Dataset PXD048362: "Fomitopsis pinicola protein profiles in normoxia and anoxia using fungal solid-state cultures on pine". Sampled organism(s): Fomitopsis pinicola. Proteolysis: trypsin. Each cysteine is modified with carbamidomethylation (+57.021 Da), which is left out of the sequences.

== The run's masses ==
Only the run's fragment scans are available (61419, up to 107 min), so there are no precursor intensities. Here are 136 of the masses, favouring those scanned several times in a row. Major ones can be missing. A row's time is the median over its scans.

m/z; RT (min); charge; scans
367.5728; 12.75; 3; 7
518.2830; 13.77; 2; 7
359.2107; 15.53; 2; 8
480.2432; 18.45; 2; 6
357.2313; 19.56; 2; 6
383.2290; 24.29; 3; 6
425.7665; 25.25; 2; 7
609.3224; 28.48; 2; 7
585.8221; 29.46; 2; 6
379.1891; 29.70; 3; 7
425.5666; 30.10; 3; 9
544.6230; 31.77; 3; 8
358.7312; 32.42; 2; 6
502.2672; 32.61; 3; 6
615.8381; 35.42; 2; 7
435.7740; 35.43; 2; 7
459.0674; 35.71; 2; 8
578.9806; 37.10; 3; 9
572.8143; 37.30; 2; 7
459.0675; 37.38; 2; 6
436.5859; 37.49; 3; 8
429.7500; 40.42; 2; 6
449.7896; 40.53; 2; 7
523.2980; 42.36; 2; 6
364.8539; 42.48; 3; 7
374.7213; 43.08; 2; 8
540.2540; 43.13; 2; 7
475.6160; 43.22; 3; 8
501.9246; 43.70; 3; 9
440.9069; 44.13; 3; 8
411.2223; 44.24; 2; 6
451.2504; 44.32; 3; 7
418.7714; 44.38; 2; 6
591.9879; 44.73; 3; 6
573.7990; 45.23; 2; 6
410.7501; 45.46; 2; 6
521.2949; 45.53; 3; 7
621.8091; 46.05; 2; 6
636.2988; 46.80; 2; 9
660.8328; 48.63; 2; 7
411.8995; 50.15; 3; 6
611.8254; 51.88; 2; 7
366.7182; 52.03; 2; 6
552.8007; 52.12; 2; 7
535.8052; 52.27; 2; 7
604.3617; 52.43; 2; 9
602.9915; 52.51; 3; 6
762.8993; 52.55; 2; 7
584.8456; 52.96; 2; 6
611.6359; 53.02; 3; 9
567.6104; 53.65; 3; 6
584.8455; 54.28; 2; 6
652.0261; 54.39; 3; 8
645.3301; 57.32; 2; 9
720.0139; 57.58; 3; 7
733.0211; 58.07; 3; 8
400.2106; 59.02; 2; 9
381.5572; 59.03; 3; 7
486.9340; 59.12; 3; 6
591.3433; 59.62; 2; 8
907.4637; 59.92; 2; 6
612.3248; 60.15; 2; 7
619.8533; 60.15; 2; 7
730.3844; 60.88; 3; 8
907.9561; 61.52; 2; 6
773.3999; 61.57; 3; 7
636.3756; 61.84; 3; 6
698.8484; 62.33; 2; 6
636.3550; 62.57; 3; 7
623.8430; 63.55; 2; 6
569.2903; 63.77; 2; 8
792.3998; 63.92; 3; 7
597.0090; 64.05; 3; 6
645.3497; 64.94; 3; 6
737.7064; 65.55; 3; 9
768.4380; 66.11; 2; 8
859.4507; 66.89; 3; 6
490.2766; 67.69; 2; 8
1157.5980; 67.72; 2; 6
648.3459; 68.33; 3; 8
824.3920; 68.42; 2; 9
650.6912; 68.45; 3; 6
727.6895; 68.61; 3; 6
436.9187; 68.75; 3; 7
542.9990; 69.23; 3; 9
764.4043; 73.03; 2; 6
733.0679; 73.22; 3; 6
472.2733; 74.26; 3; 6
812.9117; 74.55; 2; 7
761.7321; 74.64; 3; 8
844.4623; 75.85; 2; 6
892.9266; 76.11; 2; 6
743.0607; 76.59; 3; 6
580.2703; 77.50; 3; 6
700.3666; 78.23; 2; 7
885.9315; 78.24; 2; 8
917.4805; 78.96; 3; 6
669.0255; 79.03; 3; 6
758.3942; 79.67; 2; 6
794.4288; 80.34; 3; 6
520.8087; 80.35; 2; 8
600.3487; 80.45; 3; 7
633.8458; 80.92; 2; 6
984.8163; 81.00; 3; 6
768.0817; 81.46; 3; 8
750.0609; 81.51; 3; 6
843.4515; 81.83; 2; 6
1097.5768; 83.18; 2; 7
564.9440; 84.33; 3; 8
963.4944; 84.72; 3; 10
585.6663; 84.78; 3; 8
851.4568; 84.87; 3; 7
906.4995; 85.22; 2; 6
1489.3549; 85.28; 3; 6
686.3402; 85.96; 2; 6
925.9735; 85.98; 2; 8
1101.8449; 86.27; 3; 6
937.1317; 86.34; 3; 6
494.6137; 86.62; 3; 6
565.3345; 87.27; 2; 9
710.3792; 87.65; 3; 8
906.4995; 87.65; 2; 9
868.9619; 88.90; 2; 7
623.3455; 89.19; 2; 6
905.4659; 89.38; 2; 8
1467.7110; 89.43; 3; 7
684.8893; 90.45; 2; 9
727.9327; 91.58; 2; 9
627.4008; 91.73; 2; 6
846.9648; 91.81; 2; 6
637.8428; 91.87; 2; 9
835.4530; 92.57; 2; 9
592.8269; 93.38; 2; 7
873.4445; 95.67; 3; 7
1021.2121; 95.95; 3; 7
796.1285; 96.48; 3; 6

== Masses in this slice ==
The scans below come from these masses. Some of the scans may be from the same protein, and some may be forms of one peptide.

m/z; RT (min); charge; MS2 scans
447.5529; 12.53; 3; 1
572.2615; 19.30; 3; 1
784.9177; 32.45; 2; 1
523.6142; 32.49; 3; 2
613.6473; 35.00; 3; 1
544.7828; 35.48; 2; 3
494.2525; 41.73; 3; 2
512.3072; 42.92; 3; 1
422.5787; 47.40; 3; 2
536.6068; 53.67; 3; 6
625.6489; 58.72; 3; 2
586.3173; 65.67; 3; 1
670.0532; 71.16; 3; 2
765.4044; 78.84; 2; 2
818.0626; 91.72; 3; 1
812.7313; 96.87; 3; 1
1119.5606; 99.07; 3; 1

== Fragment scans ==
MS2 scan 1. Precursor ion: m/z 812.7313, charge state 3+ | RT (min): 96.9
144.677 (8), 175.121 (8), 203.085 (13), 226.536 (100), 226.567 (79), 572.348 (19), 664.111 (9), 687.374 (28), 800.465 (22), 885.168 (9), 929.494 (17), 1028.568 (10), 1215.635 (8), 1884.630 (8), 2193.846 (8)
Putative IDs: {"AMMPFSIVGSEEEVEIDGQLVR": 0.90}
From: Septin-type G domain-containing protein (FOMPIDRAFT_1021904, S8EGC6, Fomitopsis schrenkii)
Assignments: y1 175.12; b2 203.09; y5 572.35; y6 687.37; y7 800.47; y8 929.49; y9 1028.57

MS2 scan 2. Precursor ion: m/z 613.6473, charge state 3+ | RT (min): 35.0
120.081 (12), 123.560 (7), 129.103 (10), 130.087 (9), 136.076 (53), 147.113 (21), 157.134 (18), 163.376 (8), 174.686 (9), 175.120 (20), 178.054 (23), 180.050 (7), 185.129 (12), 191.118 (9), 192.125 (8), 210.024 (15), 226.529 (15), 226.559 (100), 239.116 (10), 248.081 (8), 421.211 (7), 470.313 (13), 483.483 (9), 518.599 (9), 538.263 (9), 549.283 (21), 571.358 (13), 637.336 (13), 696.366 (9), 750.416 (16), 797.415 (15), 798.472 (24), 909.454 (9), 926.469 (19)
Putative IDs: {"ALTHDVLYETYRTEK": 0.99}
From: Septin-type G domain-containing protein (FOMPIDRAFT_1021904, S8EGC6, Fomitopsis schrenkii)
Assignments: y1-H2O 129.10; y1-NH3 130.09; imm. Y 136.08; y1 147.11; a2 157.13; b2 185.13; b5 538.26; b6 637.34; y5 696.37; b7 750.42; y6 797.42; y7 926.47

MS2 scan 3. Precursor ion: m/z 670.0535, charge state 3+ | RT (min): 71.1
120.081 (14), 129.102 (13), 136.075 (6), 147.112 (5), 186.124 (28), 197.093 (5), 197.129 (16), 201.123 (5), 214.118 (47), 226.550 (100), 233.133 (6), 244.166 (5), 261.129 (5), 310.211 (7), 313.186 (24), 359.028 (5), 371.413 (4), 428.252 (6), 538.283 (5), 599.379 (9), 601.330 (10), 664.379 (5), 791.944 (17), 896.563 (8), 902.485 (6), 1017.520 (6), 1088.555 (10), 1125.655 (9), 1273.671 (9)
Putative IDs: {"VNVIPVIGKADSLTPSELR": 0.90}
From: Septin-type G domain-containing protein (FOMPIDRAFT_1021904, S8EGC6, Fomitopsis schrenkii)
Assignments: a2 186.12; b2-NH3 197.09; PV internal 197.13; SL internal 201.12; b2 214.12; VIP internal 310.21; b3 313.19; y5 601.33; p-NH3 3+ 664.38; y15 2+ 791.94; y8 902.49; y9 1017.52; y10 1088.56; y12 1273.67

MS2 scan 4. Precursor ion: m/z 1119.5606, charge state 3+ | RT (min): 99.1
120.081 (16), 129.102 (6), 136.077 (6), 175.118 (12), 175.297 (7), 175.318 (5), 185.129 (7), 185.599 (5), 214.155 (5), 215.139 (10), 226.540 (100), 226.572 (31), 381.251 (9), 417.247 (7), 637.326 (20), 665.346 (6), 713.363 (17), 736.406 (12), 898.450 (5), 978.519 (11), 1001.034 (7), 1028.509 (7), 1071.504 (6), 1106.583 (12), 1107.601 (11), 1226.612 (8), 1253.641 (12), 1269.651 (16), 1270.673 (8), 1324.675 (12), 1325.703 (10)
Putative IDs: {"IALTIVDTPGFGDNIDNEFAFQEIVGYLER": 0.90}
From: Septin-type G domain-containing protein (FOMPIDRAFT_1021904, S8EGC6, Fomitopsis schrenkii)
Assignments: imm. F 120.08; imm. Y 136.08; y1 175.12; b2 185.13; b4-H2O 381.25; y3 417.25; y5 637.33; y6 736.41; y8 978.52; y9 1106.58; y10 1253.64; y11 1324.68

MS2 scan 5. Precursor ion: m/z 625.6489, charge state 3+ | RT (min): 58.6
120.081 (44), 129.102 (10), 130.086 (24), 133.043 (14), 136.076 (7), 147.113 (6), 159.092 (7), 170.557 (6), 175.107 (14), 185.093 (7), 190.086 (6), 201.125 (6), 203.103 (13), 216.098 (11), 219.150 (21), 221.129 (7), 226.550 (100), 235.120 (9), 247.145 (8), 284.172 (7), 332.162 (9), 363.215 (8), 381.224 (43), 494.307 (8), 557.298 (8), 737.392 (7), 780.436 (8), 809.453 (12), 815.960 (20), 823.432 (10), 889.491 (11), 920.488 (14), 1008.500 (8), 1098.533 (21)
Putative IDs: {"TTFVNTLCESEVLPHK": 0.90}
From: Septin-type G domain-containing protein (FOMPIDRAFT_1021904, S8EGC6, Fomitopsis schrenkii)
Assignments: imm. F 120.08; y1-H2O 129.10; y1-NH3 130.09; imm. C(cam) 133.04; y1 147.11; a2 175.11; b2-H2O 185.09; b2 203.10; NT internal 216.10; FV-CO internal 219.15; PH internal 235.12; FV internal 247.15; y2 284.17; b3-H2O 332.16; y3-H2O 363.22; y3 381.22; y4 494.31; y7 809.45; y8-H2O 920.49; y9 1098.53

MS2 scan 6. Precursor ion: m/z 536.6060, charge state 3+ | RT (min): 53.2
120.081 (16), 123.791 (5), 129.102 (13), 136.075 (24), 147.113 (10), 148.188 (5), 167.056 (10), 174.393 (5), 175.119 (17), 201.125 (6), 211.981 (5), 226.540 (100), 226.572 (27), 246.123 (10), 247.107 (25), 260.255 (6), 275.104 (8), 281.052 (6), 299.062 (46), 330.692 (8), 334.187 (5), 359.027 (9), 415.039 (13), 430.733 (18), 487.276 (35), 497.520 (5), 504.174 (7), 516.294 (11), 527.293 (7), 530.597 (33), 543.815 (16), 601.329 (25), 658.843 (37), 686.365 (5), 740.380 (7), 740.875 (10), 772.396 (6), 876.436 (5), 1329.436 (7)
Putative IDs: {"QYDDILAEESRIR": 0.99}
From: Septin-type G domain-containing protein (FOMPIDRAFT_1021904, S8EGC6, Fomitopsis schrenkii)
Assignments: imm. Y 136.08; y1 175.12; b2-NH3 275.10; y5 2+ 330.69; y7 2+ 430.73; y8 2+ 487.28; b4-H2O 504.17; p-H2O 3+ 530.60; y9 2+ 543.82; y10 2+ 601.33; y11 2+ 658.84; y12 2+ 740.38; y6-NH3 772.40

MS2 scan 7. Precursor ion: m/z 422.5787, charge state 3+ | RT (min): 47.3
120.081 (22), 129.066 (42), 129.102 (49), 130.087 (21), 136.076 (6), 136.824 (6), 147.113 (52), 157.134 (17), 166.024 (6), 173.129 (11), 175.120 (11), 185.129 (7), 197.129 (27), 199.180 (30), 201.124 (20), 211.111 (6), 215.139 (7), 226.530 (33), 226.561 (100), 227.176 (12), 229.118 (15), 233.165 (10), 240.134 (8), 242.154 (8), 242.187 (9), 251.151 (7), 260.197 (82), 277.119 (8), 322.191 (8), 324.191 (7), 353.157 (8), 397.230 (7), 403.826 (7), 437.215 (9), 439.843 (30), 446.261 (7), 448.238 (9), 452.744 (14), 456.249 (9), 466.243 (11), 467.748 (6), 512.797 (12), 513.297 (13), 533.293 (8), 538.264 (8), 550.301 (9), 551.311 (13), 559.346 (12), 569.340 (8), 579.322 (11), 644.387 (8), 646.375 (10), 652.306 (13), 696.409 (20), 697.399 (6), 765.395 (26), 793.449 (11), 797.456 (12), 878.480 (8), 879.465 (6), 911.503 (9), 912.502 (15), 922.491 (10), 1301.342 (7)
Putative IDs: {"GALLNTHLADLK": 0.99}
From: Septin-type G domain-containing protein (FOMPIDRAFT_1021904, S8EGC6, Fomitopsis schrenkii)
Assignments: b2 129.07; y1-H2O 129.10; y1-NH3 130.09; y1 147.11; b3 242.15; y2-H2O 242.19; y2 260.20; HLA internal 322.19; NTH internal 353.16; HLAD internal 437.22; y4 446.26; y8 2+ 456.25; LNTH internal 466.24; y9 2+ 512.80; y9 2+ 13C 513.30; b11-H2O 2+ 551.31; y5 559.35; y10 2+ 569.34; y6 696.41; y7 797.46; y8 911.50

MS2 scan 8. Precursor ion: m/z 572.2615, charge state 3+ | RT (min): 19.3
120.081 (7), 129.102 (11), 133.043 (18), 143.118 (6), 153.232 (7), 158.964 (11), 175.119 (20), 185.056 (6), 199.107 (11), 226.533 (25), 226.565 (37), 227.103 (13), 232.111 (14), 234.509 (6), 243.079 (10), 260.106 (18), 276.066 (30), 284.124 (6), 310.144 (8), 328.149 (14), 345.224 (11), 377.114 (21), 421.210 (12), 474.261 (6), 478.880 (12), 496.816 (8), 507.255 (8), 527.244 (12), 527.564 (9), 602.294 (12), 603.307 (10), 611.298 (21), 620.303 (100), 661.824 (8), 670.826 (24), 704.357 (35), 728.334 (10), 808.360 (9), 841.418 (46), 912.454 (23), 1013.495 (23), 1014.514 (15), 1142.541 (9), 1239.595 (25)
Putative IDs: {"VCDTPETAHTEEGIR": 0.99}
From: Septin-type G domain-containing protein (FOMPIDRAFT_1021904, S8EGC6, Fomitopsis schrenkii)
Assignments: imm. C(cam) 133.04; y1 175.12; TP internal 199.11; PE internal 227.10; a2 232.11; b2 260.11; CD internal 276.07; TPE internal 328.15; y3 345.22; CDT internal 377.11; y7 2+ 421.21; y4 474.26; y9 2+ 507.26; y5 603.31; y11-H2O 2+ 611.30; y11 2+ 620.30; y12-H2O 2+ 661.82; y12 2+ 670.83; y6 704.36; y13 2+ 728.33; y14 2+ 808.36; y7 841.42; y8 912.45; y9 1013.50; y10 1142.54; y11 1239.60

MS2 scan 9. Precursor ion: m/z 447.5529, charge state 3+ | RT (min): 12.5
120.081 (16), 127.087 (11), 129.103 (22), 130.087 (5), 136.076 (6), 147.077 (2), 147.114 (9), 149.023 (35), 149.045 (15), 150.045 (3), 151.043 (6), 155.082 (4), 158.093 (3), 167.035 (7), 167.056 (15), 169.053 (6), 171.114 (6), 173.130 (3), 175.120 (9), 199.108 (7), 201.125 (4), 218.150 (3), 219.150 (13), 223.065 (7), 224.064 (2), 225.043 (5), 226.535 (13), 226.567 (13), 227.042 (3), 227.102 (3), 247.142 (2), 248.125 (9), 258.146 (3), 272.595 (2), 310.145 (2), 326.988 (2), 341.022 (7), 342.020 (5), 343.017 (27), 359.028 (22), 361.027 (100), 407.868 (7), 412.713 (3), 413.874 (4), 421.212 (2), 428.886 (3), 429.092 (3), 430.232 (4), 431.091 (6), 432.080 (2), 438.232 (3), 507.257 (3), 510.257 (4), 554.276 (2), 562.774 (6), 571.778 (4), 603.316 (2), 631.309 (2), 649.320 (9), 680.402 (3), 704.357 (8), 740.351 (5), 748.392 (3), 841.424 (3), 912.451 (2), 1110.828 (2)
Against scan 8, the neutral mass is about 374.13 Da lighter. The peaks in common include scan 8's y1, y5, y6, y7, y7 2+, y8 and y9 2+.
Putative IDs: {"TPETAHTEEGIR": 0.90}
From: Septin-type G domain-containing protein (FOMPIDRAFT_1021904, S8EGC6, Fomitopsis schrenkii)
Assignments: y1-NH3 158.09; a2 171.11; y1 175.12; b2 199.11; b3-H2O 310.15; y11 3+ 413.87; y7 2+ 421.21; y9 2+ 507.26; y10-H2O 2+ 562.77; y10 2+ 571.78; y5 603.32; y6 704.36; y7 841.42; y8 912.45

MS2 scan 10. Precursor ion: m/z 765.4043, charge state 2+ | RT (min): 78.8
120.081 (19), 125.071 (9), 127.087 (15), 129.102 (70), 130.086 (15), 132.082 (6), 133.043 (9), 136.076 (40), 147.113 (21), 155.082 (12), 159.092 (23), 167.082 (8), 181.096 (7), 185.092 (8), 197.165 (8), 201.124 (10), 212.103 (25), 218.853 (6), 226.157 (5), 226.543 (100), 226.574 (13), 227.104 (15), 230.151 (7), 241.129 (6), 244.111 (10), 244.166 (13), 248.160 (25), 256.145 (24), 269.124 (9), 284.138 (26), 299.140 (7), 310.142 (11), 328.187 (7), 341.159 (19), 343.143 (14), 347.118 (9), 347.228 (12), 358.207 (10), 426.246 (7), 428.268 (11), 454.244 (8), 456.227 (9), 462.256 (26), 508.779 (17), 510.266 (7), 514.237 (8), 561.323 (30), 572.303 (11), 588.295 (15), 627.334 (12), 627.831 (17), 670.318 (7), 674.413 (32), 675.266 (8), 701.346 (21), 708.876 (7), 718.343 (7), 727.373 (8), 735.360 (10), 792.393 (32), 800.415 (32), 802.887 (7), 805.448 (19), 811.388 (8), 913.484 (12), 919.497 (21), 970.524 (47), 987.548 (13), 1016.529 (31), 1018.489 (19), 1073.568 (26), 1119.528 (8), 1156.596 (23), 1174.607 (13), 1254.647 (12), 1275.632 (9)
Putative IDs: {"IYPWGIVEVDNPK": 0.99}
From: Septin-type G domain-containing protein (FOMPIDRAFT_1021904, S8EGC6, Fomitopsis schrenkii)
Assignments: y1-H2O 129.10; y1-NH3 130.09; imm. Y 136.08; y1 147.11; imm. W 159.09; y2-H2O 226.16; y2 244.17; VEV internal 328.19; PWG internal 341.16; y3 358.21; PWGI internal 454.24; y5 572.30; y11 2+ 627.33; y11 2+ 13C 627.83; y6 701.35; y7 800.42; y9 970.52; y10 1156.60
Looks chimeric with: KIWCFGPETTGPNMLVDVTK [z=3] - y2 248.16; y3 347.23; b3 428.27; y4 462.26; y5 561.32; b4 588.30; y6 674.41; b5 735.36; y7 805.45; y8 919.50; y10 1073.57; b9 1119.53; y11 1174.61

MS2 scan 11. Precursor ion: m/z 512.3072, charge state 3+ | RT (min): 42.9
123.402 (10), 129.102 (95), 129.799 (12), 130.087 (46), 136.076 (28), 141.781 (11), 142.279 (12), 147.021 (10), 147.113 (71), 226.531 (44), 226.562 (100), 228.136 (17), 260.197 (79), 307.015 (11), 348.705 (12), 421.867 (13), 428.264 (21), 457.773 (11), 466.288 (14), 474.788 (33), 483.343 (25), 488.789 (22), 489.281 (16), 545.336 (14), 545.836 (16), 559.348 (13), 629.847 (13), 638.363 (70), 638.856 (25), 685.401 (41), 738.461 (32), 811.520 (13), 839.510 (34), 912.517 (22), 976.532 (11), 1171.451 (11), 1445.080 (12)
Relative to scan 7, this peptide measures about 269.19 Da heavier. The peaks in common include that scan's y1, y2 and y5.
Putative IDs: {"LRGALLNTHLADLK": 0.90}
From: Septin-type G domain-containing protein (FOMPIDRAFT_1021904, S8EGC6, Fomitopsis schrenkii)
Assignments: y1-H2O 129.10; y1-NH3 130.09; y1 147.11; y2 260.20; y6 2+ 348.71; b9 2+ 488.79; b10 2+ 545.34; b10 2+ 13C 545.84; y5 559.35; b12-NH3 2+ 629.85; b12 2+ 638.36; b7 738.46; a8 811.52; b8 839.51

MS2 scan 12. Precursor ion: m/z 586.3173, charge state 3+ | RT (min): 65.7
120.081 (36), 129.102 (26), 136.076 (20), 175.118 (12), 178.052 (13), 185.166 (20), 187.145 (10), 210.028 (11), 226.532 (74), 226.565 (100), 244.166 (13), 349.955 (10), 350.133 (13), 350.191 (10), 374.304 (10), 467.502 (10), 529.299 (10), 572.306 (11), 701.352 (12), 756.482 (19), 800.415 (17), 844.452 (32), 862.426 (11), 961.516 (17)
Relative to scan 10, this peptide measures about 227.14 Da heavier. Shared peaks include that scan's y2, y5, y6 and y7.
Putative IDs: {"ARIYPWGIVEVDNPK": 0.90}
From: Septin-type G domain-containing protein (FOMPIDRAFT_1021904, S8EGC6, Fomitopsis schrenkii)
Assignments: y1-H2O 129.10; imm. Y 136.08; y2 244.17; y5 572.31; y6 701.35; y7 800.42; b7 844.45

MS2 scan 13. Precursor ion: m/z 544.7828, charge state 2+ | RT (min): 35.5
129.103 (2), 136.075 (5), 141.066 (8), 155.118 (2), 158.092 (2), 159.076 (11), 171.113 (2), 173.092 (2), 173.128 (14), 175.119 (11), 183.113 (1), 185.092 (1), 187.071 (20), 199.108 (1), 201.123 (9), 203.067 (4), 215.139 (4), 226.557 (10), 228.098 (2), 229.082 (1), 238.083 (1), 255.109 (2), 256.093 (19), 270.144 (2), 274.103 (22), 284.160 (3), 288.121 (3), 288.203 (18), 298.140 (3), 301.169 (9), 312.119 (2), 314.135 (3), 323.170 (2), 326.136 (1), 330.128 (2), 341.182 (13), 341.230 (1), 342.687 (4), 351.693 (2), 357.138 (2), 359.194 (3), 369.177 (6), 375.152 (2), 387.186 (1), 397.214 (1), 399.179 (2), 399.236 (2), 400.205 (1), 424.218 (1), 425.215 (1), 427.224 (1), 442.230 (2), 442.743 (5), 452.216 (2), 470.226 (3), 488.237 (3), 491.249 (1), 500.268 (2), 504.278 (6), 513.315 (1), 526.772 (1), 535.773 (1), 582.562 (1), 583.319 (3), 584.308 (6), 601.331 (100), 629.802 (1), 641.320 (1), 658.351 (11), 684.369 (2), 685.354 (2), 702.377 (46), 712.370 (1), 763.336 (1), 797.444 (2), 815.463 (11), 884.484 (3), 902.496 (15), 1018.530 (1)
Putative IDs: {"ADSLTPSELR": 0.99}
From: Septin-type G domain-containing protein (FOMPIDRAFT_1021904, S8EGC6, Fomitopsis schrenkii)
Assignments: y1-NH3 158.09; a2 159.08; TP-CO internal 171.11; SL-CO internal 173.13; y1 175.12; SL-H2O internal 183.11; PS internal 185.09; b2 187.07; TP internal 199.11; SL internal 201.12; DS internal 203.07; LT internal 215.14; b3-H2O 256.09; b3 274.10; y2 288.20; y5 2+ 301.17; PSE internal 314.14; y6-H2O 2+ 342.69; y6 2+ 351.69; a4 359.19; b4-H2O 369.18; b4 387.19; y3-H2O 399.24; y8-H2O 2+ 442.74; b5-H2O 470.23; b5 488.24; y4 504.28; p-H2O 2+ 535.77; y5-H2O 583.32; y5-NH3 584.31; y5 601.33; y6-H2O 684.37; y6-NH3 685.35; y6 702.38; y7 815.46; y8-H2O 884.48; y8 902.50

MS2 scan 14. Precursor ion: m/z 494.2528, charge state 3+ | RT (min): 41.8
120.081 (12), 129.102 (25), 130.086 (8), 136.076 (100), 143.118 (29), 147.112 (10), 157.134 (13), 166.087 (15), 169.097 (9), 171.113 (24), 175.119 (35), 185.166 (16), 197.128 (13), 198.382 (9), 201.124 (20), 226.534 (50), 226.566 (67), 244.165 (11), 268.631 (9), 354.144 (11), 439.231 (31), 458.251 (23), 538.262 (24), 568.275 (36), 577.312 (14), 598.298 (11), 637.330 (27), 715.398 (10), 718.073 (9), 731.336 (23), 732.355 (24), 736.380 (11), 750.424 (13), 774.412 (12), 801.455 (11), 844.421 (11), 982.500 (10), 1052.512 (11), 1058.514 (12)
Relative to scan 2, this peptide measures about 358.18 Da lighter. Recurring here: that scan's b5 and b6. Moved by the same mass: that scan's y6 to 439.23 (y3 here), y7 to 568.28 (y4 here).
Putative IDs: {"ALTHDVLYETYR": 0.99}
From: Septin-type G domain-containing protein (FOMPIDRAFT_1021904, S8EGC6, Fomitopsis schrenkii)
Assignments: imm. Y 136.08; a2 157.13; y1 175.12; THD internal 354.14; y3 439.23; b5 538.26; y4 568.28; y9 2+ 598.30; b6 637.33; y5 731.34; y6 844.42; y8 1058.51

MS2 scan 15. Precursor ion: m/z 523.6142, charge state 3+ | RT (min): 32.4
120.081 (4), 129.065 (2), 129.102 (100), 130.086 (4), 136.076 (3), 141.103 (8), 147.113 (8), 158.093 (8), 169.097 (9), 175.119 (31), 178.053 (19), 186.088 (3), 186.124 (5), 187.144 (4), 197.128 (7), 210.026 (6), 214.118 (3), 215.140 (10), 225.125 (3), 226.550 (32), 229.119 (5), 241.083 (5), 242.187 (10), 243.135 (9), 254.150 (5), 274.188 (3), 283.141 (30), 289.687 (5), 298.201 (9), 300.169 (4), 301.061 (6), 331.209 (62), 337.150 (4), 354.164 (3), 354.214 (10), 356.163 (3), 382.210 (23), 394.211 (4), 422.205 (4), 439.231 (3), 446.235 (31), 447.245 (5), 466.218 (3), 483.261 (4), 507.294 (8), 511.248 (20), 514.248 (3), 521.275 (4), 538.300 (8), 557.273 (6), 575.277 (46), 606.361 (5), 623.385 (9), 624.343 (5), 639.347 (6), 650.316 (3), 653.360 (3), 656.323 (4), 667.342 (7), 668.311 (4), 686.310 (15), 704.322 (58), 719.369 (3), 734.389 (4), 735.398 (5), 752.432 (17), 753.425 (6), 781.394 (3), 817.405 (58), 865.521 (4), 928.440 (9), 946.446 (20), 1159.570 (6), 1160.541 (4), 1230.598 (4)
Putative IDs: {"IKPANVELEEDGVR": 0.98}
From: Septin-type G domain-containing protein (FOMPIDRAFT_1021904, S8EGC6, Fomitopsis schrenkii)
Assignments: PA-CO internal 141.10; y1-NH3 158.09; PA internal 169.10; y1 175.12; AN internal 186.09; NV-CO internal 186.12; b4-NH3 2+ 197.13; NV internal 214.12; EL-CO internal 215.14; EL-H2O internal 225.13; VE internal 229.12; b2 242.19; EL internal 243.14; b5-NH3 2+ 254.15; y2 274.19; PAN internal 283.14; y3 331.21; PANV internal 382.21; y4 446.24; b5-NH3 507.29; PANVE internal 511.25; y5-H2O 557.27; y5 575.28; b6-NH3 606.36; b6 623.39; y6-H2O 686.31; y6 704.32; y13-H2O 2+ 719.37; b7-NH3 735.40; b7 752.43; y7 817.41; b8 865.52; y8-H2O 928.44; y8 946.45; y10 1159.57; y11 1230.60

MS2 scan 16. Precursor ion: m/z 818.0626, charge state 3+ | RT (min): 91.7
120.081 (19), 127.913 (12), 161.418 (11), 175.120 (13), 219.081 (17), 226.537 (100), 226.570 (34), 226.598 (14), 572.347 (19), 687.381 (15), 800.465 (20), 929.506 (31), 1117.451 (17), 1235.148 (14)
Against scan 1, this peptide measures about 15.99 Da heavier. Shared peaks include that scan's y1, y5, y6, y7 and y8. Moved by the same mass: that scan's b2 to 219.08.
Putative IDs: {"AM[+15.9949]MPFSIVGSEEEVEIDGQLVR": 0.85, "AMM[+15.9949]PFSIVGSEEEVEIDGQLVR": 0.05}
These differ only in where the modification sits.
From: Septin-type G domain-containing protein (FOMPIDRAFT_1021904, S8EGC6, Fomitopsis schrenkii)
Assignments (best match): imm. F 120.08; y1 175.12; b2 219.08; y5 572.35; y6 687.38; y7 800.47; y8 929.51

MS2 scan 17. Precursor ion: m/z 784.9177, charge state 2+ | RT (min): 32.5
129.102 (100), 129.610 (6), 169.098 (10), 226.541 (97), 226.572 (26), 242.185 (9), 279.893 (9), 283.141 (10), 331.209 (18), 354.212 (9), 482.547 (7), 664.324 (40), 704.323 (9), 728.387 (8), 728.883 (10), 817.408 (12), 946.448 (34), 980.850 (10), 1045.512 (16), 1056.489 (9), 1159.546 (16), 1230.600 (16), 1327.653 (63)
Same neutral mass as scan 15, at another charge and at about the same time. The peaks in common include scan 15's b2, y3, y6, y7, y8, y10 and y11.
Putative IDs: {"IKPANVELEEDGVR": 0.99}
From: Septin-type G domain-containing protein (FOMPIDRAFT_1021904, S8EGC6, Fomitopsis schrenkii)
Assignments: PA internal 169.10; b2 242.19; PAN internal 283.14; y3 331.21; y12 2+ 664.32; y6 704.32; y13 2+ 728.39; y13 2+ 13C 728.88; y7 817.41; y8 946.45; y9 1045.51; y10 1159.55; y11 1230.60; y12 1327.65

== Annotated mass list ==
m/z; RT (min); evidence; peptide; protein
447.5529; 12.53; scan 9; TPETAHTEEGIR; Septin-type G domain-containing protein (S8EGC6)
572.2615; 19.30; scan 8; VCDTPETAHTEEGIR; Septin-type G domain-containing protein (S8EGC6)
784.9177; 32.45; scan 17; IKPANVELEEDGVR; Septin-type G domain-containing protein (S8EGC6)
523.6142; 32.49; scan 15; IKPANVELEEDGVR; Septin-type G domain-containing protein (S8EGC6)
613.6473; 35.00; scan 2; ALTHDVLYETYRTEK; Septin-type G domain-containing protein (S8EGC6)
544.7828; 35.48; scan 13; ADSLTPSELR; Septin-type G domain-containing protein (S8EGC6)
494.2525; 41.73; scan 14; ALTHDVLYETYR; Septin-type G domain-containing protein (S8EGC6)
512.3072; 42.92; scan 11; LRGALLNTHLADLK; Septin-type G domain-containing protein (S8EGC6)
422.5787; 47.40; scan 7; GALLNTHLADLK; Septin-type G domain-containing protein (S8EGC6)
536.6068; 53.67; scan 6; QYDDILAEESRIR; Septin-type G domain-containing protein (S8EGC6)
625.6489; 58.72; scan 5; TTFVNTLCESEVLPHK; Septin-type G domain-containing protein (S8EGC6)
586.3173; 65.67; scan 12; ARIYPWGIVEVDNPK; Septin-type G domain-containing protein (S8EGC6)
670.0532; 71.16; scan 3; VNVIPVIGKADSLTPSELR; Septin-type G domain-containing protein (S8EGC6)
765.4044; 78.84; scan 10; IYPWGIVEVDNPK; Septin-type G domain-containing protein (S8EGC6)
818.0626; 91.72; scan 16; AM[+15.9949]MPFSIVGSEEEVEIDGQLVR (site uncertain); Septin-type G domain-containing protein (S8EGC6)
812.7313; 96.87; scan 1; AMMPFSIVGSEEEVEIDGQLVR; Septin-type G domain-containing protein (S8EGC6)
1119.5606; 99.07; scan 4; IALTIVDTPGFGDNIDNEFAFQEIVGYLER; Septin-type G domain-containing protein (S8EGC6)

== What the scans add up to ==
- Scans 1, 2, 3, 4, 5, 6, 7, 8, 9, 10, 11, 12, 13, 14, 15, 16 and 17: 15 peptides of Septin-type G domain-containing protein (FOMPIDRAFT_1021904, S8EGC6, Fomitopsis schrenkii). These scans cover residues 31-118, 157-175, 215-251 and 258-286 of its 367 residues.